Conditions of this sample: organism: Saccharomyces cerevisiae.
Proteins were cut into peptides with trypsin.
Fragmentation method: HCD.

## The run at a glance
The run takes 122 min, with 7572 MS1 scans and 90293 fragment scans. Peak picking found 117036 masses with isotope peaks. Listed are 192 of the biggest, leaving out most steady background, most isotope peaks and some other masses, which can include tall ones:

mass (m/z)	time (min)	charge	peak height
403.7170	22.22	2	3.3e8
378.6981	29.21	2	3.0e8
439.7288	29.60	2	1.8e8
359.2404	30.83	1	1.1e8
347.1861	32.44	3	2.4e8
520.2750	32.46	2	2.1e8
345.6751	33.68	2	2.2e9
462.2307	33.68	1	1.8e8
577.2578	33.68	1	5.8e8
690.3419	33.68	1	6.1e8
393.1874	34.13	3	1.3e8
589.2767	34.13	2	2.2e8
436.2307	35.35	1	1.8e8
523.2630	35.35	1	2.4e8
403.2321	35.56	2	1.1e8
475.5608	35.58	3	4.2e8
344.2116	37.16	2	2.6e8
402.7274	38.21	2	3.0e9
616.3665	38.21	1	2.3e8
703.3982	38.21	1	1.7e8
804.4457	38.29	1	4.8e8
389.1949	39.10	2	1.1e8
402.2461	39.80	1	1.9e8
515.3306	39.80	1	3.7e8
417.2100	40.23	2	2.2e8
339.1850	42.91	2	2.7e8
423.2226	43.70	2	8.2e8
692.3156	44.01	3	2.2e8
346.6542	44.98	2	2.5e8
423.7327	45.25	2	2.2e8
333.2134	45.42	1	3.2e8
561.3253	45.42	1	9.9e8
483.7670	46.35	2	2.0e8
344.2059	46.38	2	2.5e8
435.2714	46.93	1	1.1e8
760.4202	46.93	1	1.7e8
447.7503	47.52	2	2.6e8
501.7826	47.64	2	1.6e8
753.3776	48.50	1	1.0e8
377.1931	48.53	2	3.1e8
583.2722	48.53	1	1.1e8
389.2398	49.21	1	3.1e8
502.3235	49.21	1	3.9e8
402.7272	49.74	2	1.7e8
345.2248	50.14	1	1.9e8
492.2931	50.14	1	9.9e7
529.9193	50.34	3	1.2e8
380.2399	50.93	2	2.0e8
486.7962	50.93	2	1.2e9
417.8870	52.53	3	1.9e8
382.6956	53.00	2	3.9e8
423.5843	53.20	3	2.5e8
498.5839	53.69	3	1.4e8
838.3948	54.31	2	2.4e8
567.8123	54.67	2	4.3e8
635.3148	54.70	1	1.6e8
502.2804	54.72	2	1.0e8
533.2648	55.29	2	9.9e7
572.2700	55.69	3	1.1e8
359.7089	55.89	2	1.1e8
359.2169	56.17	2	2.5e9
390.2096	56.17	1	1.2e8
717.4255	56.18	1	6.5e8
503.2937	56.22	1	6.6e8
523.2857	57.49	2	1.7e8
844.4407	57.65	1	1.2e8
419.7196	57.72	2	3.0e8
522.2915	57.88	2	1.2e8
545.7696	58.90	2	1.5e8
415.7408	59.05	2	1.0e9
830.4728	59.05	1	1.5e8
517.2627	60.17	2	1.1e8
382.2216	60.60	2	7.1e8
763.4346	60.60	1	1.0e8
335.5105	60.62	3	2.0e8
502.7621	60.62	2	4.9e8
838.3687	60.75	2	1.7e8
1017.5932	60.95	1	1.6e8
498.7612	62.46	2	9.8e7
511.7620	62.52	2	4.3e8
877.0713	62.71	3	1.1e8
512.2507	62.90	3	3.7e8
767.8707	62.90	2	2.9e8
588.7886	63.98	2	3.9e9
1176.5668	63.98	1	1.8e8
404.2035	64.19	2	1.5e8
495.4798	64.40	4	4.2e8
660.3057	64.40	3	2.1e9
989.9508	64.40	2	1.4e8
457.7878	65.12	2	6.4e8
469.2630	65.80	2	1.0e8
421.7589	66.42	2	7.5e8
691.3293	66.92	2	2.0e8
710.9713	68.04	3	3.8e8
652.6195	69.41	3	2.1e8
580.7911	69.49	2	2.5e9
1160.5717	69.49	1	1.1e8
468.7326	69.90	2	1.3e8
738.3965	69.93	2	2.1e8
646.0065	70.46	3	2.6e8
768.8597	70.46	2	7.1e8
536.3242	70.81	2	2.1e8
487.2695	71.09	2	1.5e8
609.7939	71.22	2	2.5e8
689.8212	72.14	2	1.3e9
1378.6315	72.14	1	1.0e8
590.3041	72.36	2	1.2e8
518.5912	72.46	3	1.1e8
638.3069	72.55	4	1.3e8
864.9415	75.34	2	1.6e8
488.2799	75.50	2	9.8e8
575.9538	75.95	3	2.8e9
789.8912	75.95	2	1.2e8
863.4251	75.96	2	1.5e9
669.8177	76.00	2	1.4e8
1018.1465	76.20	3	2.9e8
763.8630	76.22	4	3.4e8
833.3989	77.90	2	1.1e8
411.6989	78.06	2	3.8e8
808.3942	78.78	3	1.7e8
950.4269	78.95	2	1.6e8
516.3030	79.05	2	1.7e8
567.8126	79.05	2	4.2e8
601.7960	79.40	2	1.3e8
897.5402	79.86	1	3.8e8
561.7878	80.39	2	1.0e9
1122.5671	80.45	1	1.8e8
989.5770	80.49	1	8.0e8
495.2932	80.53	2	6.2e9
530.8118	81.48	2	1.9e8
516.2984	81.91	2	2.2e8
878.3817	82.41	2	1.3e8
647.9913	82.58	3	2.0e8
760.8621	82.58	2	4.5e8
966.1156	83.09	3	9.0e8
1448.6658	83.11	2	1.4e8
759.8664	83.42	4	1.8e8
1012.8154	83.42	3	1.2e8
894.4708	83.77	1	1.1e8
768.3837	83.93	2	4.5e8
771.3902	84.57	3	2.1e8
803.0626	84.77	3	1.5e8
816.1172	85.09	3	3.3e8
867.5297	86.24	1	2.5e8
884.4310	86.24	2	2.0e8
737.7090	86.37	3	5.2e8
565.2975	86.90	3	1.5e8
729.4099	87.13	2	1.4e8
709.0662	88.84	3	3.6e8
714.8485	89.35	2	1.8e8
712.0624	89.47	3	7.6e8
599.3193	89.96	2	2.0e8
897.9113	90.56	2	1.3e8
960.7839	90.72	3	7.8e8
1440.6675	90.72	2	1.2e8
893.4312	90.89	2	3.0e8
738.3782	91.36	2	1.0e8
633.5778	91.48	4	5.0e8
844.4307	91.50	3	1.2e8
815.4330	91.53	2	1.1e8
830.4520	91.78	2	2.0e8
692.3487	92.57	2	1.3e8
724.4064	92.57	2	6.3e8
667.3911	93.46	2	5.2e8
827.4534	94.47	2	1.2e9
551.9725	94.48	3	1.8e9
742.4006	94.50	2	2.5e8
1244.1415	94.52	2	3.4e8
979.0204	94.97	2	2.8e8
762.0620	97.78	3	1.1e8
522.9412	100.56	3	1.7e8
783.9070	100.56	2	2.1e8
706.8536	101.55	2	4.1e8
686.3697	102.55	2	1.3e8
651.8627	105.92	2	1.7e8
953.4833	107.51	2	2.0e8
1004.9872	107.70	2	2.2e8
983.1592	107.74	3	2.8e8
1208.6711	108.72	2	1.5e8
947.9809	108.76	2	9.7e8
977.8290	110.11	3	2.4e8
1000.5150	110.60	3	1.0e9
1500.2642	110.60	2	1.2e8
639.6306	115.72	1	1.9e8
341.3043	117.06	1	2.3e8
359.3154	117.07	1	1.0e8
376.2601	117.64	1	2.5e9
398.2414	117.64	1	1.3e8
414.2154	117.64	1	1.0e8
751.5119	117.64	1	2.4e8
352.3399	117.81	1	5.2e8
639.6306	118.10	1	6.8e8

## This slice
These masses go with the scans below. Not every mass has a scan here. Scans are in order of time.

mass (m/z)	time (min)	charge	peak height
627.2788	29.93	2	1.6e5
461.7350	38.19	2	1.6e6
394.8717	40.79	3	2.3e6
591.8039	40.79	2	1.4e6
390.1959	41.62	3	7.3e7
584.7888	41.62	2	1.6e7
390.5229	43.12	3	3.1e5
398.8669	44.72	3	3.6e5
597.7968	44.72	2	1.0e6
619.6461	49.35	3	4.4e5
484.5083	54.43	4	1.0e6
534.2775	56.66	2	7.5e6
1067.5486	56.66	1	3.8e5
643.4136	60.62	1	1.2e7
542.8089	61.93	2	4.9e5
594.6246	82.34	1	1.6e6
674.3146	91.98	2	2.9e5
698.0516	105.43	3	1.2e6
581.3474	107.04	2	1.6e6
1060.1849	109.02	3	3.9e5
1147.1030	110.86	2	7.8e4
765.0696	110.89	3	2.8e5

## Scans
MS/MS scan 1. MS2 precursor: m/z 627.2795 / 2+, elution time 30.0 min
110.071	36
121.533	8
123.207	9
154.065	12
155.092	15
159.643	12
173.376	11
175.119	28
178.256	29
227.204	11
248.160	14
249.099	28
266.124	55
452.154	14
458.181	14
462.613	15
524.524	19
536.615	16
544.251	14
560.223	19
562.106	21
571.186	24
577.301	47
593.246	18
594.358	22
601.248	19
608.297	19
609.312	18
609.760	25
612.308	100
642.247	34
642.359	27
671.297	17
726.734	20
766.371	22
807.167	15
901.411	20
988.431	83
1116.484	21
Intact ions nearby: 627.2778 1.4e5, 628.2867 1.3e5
Assignment: HQSSSN[Deamidated]GPAPDR
Reliability: 0.85
Next best: n/a
Marked peaks: imm H = 110.07, y1 = 175.12, b2-NH3 = 249.10, b2 = 266.12, y6 = 612.31, b6 = 642.25, y10 = 988.43, y11 = 1116.48

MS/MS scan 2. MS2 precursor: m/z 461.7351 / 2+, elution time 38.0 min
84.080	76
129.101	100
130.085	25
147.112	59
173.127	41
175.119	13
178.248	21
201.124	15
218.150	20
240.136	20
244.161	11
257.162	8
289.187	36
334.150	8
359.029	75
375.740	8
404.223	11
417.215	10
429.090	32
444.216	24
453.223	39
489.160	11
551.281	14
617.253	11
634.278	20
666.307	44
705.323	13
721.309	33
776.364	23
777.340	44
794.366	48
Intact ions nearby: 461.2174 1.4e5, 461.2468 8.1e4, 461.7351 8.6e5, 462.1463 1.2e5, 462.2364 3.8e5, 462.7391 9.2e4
Assignment: KQDFDAAK
Reliability: 0.99
Next best: n/a
Marked peaks: imm K-NH3 = 84.08, y1-H2O = 129.10, y1-NH3 = 130.09, y1 = 147.11, y2-NH3 = 201.12, y2 = 218.15, b2-NH3 = 240.14, b2 = 257.16, y3 = 289.19, prec-NH3++ = 453.22, y5 = 551.28, b5-NH3 = 617.25, b5 = 634.28, y6 = 666.31, b6 = 705.32, b7 = 776.36, y7-NH3 = 777.34, y7 = 794.37

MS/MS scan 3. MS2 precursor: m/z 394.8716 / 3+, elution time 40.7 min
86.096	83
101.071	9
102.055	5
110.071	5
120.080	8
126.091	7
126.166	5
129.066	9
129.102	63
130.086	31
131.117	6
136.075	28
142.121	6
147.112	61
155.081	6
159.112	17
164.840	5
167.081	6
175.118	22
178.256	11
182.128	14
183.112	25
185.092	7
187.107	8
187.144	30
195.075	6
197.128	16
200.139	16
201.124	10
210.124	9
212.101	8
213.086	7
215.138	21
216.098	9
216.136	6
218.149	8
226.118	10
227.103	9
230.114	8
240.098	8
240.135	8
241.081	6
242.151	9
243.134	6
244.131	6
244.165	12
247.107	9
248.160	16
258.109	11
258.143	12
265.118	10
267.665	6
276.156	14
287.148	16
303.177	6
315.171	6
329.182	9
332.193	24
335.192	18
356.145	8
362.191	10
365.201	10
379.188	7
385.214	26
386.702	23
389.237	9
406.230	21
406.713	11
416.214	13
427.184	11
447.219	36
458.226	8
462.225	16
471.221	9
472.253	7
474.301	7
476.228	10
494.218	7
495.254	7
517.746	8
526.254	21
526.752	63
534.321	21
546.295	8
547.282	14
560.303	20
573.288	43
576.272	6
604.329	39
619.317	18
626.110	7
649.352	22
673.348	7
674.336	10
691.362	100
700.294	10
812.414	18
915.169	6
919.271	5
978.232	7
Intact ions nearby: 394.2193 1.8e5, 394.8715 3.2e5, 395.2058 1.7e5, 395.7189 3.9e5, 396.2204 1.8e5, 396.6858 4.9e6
Assignment: IQEYDKASTK
Reliability: 0.99
Next best: n/a
Marked peaks: imm L/I = 86.10, imm Q = 101.07, imm E = 102.06, y1-H2O = 129.10, y1-NH3 = 130.09, imm Y = 136.08, y1 = 147.11, b2 = 242.15, y2 = 248.16, y5++ = 267.67, y3 = 335.19, y4 = 406.23, y7++ = 406.71, y8-H2O++ = 462.23, y9-H2O++ = 526.25, y9-NH3++ = 526.75, y5 = 534.32, y6 = 649.35, y7 = 812.41

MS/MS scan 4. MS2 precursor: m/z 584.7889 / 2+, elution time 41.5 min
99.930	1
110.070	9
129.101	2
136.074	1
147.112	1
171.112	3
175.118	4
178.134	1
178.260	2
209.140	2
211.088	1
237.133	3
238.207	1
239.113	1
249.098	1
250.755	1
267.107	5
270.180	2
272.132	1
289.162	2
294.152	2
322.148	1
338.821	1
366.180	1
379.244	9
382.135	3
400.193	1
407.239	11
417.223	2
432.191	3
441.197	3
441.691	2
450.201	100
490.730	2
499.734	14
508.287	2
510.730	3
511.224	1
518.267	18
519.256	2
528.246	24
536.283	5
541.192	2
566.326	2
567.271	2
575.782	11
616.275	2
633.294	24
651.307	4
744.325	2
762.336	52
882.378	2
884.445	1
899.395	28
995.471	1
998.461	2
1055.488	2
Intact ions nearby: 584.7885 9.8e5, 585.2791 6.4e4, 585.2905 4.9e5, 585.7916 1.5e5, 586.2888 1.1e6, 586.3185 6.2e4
Assignment: LGVHEDTQNR
Reliability: 0.99
Next best: n/a
Marked peaks: imm H = 110.07, b2 = 171.11, y1 = 175.12, int(VH-CO) = 209.14, int(VH) = 237.13, int(HE-CO) = 239.11, int(HE-H2O) = 249.10, int(HE) = 267.11, b3 = 270.18, y2-NH3 = 272.13, y2 = 289.16, a4 = 379.24, int(HED) = 382.14, y3-NH3 = 400.19, b4 = 407.24, y3 = 417.22, y7-H2O++ = 441.20, y7-NH3++ = 441.69, y7++ = 450.20, y8-H2O++ = 490.73, y8++ = 499.73, a5 = 508.29, y4 = 518.27, y9++ = 528.25, b5 = 536.28, prec-H2O++ = 575.78, y5 = 633.29, b6 = 651.31, y6-H2O = 744.33, y6 = 762.34, y7 = 899.40, y8 = 998.46, y9 = 1055.49

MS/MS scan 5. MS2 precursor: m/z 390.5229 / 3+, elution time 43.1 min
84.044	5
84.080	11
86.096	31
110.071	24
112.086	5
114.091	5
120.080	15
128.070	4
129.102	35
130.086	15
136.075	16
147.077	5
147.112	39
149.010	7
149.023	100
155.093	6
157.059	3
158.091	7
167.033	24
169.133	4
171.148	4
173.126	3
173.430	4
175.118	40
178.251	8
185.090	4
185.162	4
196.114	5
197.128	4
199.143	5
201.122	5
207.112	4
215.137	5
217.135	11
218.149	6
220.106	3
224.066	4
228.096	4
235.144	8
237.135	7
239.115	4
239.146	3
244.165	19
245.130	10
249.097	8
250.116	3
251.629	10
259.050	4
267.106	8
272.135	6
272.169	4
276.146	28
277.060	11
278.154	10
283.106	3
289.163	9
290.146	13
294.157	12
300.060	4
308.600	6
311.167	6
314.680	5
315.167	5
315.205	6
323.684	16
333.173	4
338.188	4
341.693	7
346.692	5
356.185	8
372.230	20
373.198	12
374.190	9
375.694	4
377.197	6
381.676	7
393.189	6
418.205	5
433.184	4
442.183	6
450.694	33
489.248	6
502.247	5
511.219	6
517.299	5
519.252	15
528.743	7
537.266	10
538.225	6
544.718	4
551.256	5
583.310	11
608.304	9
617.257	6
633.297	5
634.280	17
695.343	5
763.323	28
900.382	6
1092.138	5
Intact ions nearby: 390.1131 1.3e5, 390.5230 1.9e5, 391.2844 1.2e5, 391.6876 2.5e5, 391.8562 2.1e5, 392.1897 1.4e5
Relative to scan 4, this peptide measures about 0.98 Da heavier. The peaks in common include that scan's y1. Moved by the same mass: scan 4's y2 to 290.15, y3 to 418.21, y4 to 519.25, y5 to 634.28, y6 to 763.32.
Assignment: LGVHEDTQN[Deamidated]R
Reliability: 0.85
Next best: LGVHEDTQ[Deamidated]NR, 0.15
Marked peaks (top candidate): imm E-H2O = 84.04, imm L/I = 86.10, imm H = 110.07, imm R-NH3 = 112.09, y1-NH3 = 158.09, y1 = 175.12, y2-H2O = 272.14, y2 = 290.15, int(GVH) = 294.16, y3 = 418.21, y7-NH3++ = 442.18, y7++ = 450.69, y4 = 519.25, y9++ = 528.74, y5-NH3 = 617.26, b6-H2O = 633.30, y5 = 634.28, y6 = 763.32, y7 = 900.38

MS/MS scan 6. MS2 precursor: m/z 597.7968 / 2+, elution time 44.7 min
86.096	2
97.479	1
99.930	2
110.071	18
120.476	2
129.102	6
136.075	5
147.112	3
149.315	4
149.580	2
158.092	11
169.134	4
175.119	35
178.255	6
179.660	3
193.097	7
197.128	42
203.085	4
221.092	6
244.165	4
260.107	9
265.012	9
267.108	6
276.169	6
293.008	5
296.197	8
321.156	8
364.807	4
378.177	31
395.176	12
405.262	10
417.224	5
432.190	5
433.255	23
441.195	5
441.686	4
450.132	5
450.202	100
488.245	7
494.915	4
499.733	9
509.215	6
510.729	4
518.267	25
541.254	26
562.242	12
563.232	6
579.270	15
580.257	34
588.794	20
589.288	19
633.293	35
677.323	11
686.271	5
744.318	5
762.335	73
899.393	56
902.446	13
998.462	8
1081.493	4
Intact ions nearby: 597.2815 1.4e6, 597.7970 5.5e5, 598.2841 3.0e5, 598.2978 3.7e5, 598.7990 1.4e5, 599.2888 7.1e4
Assignment: no confident match

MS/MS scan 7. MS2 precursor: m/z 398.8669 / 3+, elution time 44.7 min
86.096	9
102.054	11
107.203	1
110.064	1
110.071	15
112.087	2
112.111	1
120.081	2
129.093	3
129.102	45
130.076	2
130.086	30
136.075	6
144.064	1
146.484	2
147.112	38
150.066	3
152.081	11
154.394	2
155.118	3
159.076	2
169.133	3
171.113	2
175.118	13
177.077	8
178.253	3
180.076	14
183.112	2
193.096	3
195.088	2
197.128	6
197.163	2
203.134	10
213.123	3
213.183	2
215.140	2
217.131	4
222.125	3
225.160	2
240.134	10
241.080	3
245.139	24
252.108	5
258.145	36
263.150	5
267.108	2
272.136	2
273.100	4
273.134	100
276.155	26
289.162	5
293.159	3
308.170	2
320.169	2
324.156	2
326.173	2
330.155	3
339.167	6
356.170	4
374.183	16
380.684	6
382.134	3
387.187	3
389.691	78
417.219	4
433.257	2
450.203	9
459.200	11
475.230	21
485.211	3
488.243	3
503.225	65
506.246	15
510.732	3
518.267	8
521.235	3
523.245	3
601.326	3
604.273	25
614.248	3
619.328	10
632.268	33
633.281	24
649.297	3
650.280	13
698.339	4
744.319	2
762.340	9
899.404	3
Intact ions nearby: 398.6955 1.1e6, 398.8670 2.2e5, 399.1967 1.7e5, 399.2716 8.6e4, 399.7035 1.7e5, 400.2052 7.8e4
Against scan 4, this peptide measures about 26.02 Da heavier. The peaks in common include that scan's y1, y2, y3, y4, y6, y7 and y7++. Shifted by that mass: that scan's b2 to 197.13, b4 to 433.26.
Assignment: [Delta:H(2)C(2)]-LGVHEDTQNR
Reliability: 0.80
Next best: n/a
Marked peaks: imm L/I = 86.10, imm E = 102.05, imm H = 110.07, imm R-NH3 = 112.09, a1 = 112.11, a2 = 169.13, y1 = 175.12, b2 = 197.13, b4++ = 217.13, y2-NH3 = 272.14, y2 = 289.16, b6++ = 339.17, b7-H2O++ = 380.68, int(HED) = 382.13, b7++ = 389.69, y3 = 417.22, b4 = 433.26, y7++ = 450.20, y4 = 518.27, y6-H2O = 744.32, y6 = 762.34, y7 = 899.40

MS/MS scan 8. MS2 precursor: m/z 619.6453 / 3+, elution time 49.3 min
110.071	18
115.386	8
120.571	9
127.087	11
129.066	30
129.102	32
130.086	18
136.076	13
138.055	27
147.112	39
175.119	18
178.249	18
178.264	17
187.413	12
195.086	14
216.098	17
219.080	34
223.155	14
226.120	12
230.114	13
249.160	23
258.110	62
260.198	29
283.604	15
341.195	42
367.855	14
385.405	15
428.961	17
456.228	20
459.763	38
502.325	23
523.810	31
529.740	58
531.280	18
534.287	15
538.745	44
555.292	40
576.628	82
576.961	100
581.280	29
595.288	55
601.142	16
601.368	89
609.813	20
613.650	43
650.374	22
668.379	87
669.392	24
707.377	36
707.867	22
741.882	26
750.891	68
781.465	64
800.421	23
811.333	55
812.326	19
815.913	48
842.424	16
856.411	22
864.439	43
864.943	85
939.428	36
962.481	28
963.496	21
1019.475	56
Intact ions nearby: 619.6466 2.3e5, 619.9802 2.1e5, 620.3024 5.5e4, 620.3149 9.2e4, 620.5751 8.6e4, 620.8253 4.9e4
Assignment: AGEVSHDDKHIIVDGHK
Reliability: 0.99
Next best: n/a
Marked peaks: imm H = 110.07, b2 = 129.07, y1-H2O = 129.10, y1-NH3 = 130.09, y1 = 147.11, a3 = 230.11, b3 = 258.11, y3 = 341.20, y4 = 456.23, y8++ = 459.76, y9++ = 523.81, b10-H2O++ = 529.74, b10++ = 538.75, y5 = 555.29, y15+++ = 576.96, b6 = 581.28, b11++ = 595.29, prec-H2O+++ = 613.65, y6-H2O = 650.37, y6 = 668.38, y12++ = 707.38, y13-H2O++ = 741.88, y13++ = 750.89, y7 = 781.47, y14++ = 800.42, b8 = 811.33, y15++ = 864.94, b9 = 939.43

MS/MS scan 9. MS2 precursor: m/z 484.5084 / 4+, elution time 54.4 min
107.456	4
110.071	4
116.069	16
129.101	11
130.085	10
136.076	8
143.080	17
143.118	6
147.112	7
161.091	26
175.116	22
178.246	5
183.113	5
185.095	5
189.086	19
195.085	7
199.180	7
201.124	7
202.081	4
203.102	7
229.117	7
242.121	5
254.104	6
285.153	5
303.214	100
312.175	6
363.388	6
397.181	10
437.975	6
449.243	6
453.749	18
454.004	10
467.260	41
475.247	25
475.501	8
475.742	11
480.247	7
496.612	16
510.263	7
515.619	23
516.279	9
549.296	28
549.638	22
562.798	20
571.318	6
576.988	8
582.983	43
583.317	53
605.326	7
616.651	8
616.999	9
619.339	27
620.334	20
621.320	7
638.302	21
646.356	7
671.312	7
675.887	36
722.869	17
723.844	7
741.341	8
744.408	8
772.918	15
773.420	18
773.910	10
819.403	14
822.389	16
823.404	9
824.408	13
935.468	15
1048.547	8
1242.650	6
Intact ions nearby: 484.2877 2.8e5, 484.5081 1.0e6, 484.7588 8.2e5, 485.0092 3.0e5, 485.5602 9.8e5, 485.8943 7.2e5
Assignment: STTTGHLIYK[+14.0157]C[+71.0371]GGIDKR
Reliability: 0.40
Next best: n/a
Marked peaks: imm H = 110.07, imm Y = 136.08, a2 = 161.09, y1 = 175.12, b2 = 189.09, int(GH) = 195.09, int(ID-CO) = 201.12, int(TT) = 203.10, int(ID) = 229.12, y2 = 303.21, int(TTGH) = 397.18, prec-NH3++++ = 480.25, y12+++ = 496.61, y13+++ = 515.62, y14+++ = 549.30, y9++ = 562.80, y5-NH3 = 571.32, y15+++ = 582.98, y15+++ iso1 = 583.32, y10++ = 619.34, y11++ = 675.89, y12++ = 744.41, y13++ = 772.92, y13++ iso1 = 773.42, y7 = 819.40

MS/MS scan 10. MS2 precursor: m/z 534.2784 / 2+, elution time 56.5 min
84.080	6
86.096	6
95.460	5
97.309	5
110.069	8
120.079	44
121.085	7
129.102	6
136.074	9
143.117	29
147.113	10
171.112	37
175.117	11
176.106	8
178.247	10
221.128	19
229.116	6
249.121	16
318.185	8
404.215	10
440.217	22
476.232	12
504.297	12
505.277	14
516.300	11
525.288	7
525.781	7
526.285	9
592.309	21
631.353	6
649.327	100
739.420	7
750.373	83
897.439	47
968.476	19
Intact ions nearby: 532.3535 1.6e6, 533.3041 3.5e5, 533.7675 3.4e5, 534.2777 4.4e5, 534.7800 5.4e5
Assignment: VAFTGSTATGR
Reliability: 0.99
Next best: n/a
Marked peaks: imm F = 120.08, a2 = 143.12, b2 = 171.11, y1 = 175.12, int(FT-CO) = 221.13, int(FT) = 249.12, b3 = 318.19, y9-H2O++ = 440.22, y10-NH3++ = 476.23, y5 = 505.28, y6 = 592.31, y7 = 649.33, y8 = 750.37, y9 = 897.44, y10 = 968.48

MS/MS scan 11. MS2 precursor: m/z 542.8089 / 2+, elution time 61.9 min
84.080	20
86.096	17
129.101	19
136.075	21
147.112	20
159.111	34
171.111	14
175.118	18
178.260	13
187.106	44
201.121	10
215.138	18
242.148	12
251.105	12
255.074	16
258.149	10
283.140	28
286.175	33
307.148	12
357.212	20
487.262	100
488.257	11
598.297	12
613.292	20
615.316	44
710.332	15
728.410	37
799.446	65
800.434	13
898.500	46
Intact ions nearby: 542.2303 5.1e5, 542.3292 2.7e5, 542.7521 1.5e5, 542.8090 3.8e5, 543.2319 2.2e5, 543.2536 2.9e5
Assignment: SVVALQPGSAR
Reliability: 0.99
Next best: n/a
Marked peaks: imm L/I = 86.10, a2 = 159.11, int(VA) = 171.11, y1 = 175.12, b2 = 187.11, int(LQ) = 242.15, int(QPG) = 283.14, b3 = 286.18, b4 = 357.21, y5 = 487.26, y6-NH3 = 598.30, y6 = 615.32, y7 = 728.41, y8 = 799.45, y9 = 898.50

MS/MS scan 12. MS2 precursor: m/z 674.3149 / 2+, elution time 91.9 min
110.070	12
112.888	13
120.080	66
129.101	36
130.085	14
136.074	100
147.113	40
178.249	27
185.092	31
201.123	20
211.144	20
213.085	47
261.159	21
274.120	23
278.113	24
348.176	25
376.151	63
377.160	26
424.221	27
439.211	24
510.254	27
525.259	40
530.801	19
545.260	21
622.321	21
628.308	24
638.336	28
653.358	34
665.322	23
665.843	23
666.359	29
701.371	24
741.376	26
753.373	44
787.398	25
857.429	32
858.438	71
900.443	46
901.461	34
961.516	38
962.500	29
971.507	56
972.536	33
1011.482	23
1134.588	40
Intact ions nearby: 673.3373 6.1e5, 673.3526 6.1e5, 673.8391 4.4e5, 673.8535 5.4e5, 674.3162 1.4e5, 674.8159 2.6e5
Assignment: DGFQFDITYNK
Reliability: 0.99
Next best: n/a
Marked peaks: imm F = 120.08, y1-H2O = 129.10, y1-NH3 = 130.09, imm Y = 136.07, y1 = 147.11, y2 = 261.16, y3 = 424.22, y4 = 525.26, prec-H2O++ = 665.32, y6 = 753.37, y7 = 900.44, y8-NH3 = 1011.48

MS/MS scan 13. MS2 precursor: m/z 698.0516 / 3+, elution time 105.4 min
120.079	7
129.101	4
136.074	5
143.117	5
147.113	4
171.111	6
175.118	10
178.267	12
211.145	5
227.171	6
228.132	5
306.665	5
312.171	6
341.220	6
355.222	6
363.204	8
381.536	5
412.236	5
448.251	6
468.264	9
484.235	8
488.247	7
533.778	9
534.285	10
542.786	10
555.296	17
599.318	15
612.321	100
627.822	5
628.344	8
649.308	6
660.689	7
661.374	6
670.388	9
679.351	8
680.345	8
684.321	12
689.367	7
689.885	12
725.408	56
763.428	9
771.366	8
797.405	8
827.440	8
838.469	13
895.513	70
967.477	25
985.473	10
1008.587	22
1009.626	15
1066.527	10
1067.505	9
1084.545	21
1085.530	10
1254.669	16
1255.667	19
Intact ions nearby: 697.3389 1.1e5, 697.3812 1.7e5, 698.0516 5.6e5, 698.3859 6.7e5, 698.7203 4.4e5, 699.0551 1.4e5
Assignment: LPETENLSTVIGILGSGVHR
Reliability: 0.99
Next best: n/a
Marked peaks: int(IG-CO) = 143.12, int(IG) = 171.11, y1 = 175.12, b2 = 211.15, int(NL) = 228.13, y6++ = 306.67, int(GILG) = 341.22, y7++ = 363.20, y9++ = 448.25, y4 = 468.26, y5 = 555.30, y6 = 612.32, b6 = 684.32, y7 = 725.41, b7 = 797.41, y9 = 895.51, b9-H2O = 967.48, b9 = 985.47, y10 = 1008.59, b10-H2O = 1066.53, b10-NH3 = 1067.51, b10 = 1084.55, b12 = 1254.67, b12 iso1 = 1255.67

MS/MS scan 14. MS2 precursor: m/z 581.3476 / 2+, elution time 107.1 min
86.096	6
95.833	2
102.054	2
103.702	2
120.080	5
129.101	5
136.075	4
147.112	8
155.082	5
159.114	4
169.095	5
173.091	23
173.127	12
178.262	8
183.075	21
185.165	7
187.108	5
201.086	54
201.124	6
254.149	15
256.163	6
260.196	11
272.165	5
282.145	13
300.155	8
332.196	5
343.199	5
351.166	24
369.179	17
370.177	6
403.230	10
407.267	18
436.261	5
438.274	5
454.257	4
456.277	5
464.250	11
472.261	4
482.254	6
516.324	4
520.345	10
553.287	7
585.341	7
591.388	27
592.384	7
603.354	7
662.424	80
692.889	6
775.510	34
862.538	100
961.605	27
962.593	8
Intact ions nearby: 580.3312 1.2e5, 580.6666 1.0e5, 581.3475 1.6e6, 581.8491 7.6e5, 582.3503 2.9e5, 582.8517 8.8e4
Assignment: EAVSLAALFLK
Reliability: 0.99
Next best: n/a
Marked peaks: imm L/I = 86.10, a1 = 102.05, imm F = 120.08, y1-H2O = 129.10, y1 = 147.11, int(VS-CO) = 159.11, int(VS-H2O) = 169.10, a2 = 173.09, int(SL-CO) = 173.13, b2-H2O = 183.08, int(VS) = 187.11, b2 = 201.09, int(SL) = 201.12, int(LAA) = 256.16, y2 = 260.20, a3 = 272.17, b3-H2O = 282.15, b3 = 300.16, int(ALF) = 332.20, int(SLAA) = 343.20, b4-H2O = 369.18, int(AALF) = 403.23, y3 = 407.27, b5-H2O = 482.25, y4 = 520.35, b6-H2O = 553.29, y5 = 591.39, y6 = 662.42, y7 = 775.51, y8 = 862.54, y9 = 961.61

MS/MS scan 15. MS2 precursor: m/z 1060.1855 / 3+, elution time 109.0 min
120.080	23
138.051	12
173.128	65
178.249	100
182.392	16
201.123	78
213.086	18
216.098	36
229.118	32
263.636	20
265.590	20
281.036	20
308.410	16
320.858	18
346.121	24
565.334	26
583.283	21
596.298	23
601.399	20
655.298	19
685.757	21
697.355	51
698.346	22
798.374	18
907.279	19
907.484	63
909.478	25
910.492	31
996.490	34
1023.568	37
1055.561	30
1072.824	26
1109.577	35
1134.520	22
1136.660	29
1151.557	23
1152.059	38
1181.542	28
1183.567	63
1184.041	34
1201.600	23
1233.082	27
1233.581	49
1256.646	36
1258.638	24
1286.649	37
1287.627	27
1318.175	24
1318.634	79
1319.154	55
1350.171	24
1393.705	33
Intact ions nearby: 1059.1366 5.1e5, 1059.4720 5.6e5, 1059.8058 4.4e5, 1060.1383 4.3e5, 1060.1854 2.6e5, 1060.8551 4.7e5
Assignment: SISQQGLVTGDEM[Oxidation]LFYHFLTDQSFGTLK
Reliability: 0.90
Next best: n/a
Marked peaks: imm F = 120.08, a2 = 173.13, b2 = 201.12, y5 = 565.33, b6-H2O = 583.28, y12++ = 697.36, y9 = 996.49, y10 = 1109.58, y21++ = 1233.08, y21++ iso1 = 1233.58, y11 = 1256.65, y12 = 1393.71

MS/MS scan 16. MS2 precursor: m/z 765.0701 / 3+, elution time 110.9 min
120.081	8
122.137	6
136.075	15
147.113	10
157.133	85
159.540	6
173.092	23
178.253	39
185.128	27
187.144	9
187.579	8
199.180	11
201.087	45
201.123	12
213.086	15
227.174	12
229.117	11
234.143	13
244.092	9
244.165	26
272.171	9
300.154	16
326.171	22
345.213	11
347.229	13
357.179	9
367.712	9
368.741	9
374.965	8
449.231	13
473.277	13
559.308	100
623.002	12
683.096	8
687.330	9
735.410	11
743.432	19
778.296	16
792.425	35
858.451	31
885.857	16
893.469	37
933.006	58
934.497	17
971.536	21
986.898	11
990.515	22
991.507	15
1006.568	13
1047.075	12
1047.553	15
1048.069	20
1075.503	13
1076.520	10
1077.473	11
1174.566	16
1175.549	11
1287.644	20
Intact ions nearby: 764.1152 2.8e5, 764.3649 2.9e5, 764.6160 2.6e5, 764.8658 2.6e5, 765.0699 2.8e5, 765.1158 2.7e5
Assignment: AELDPLDIDAVLLTGGVSFTPK with a sodium ion in place of a proton (+21.982 Da); the site is not settled
Reliability: 0.90
Next best: n/a
Marked peaks: imm F = 120.08, y1 = 147.11, a2 = 173.09, b2 = 201.09, y2 = 244.17, int(IDA) = 300.15, int(LDP) = 326.17, y3 = 345.21, y7 = 735.41, y8 = 792.43, y9 = 893.47, y18++ = 933.01, y19++ = 990.52, y10 = 1006.57, y20++ = 1047.08, b10 = 1075.50, b11 = 1174.57, b12 = 1287.64

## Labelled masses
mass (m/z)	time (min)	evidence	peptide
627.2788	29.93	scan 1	HQSSSN[Deamidated]GPAPDR
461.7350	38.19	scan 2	KQDFDAAK
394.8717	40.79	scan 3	IQEYDKASTK
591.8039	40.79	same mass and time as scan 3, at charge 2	IQEYDKASTK
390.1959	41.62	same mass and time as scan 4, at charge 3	LGVHEDTQNR
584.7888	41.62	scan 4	LGVHEDTQNR
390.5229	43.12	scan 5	LGVHEDTQN[Deamidated]R (site uncertain)
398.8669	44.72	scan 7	[Delta:H(2)C(2)]-LGVHEDTQNR (uncertain)
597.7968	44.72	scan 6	unknown
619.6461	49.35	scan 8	AGEVSHDDKHIIVDGHK
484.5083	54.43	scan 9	STTTGHLIYK[+14.0157]C[+71.0371]GGIDKR (only a guess)
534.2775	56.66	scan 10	VAFTGSTATGR
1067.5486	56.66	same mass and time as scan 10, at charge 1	VAFTGSTATGR
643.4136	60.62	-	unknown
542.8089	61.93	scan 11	SVVALQPGSAR
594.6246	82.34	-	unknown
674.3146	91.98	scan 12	DGFQFDITYNK
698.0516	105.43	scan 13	LPETENLSTVIGILGSGVHR
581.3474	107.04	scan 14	EAVSLAALFLK
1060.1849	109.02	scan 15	SISQQGLVTGDEM[Oxidation]LFYHFLTDQSFGTLK
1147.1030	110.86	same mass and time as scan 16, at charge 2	AELDPLDIDAVLLTGGVSFTPK plus a sodium ion in place of a proton (+21.982 Da), site not determined
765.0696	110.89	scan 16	AELDPLDIDAVLLTGGVSFTPK + a sodium ion in place of a proton (+21.982 Da) (site open)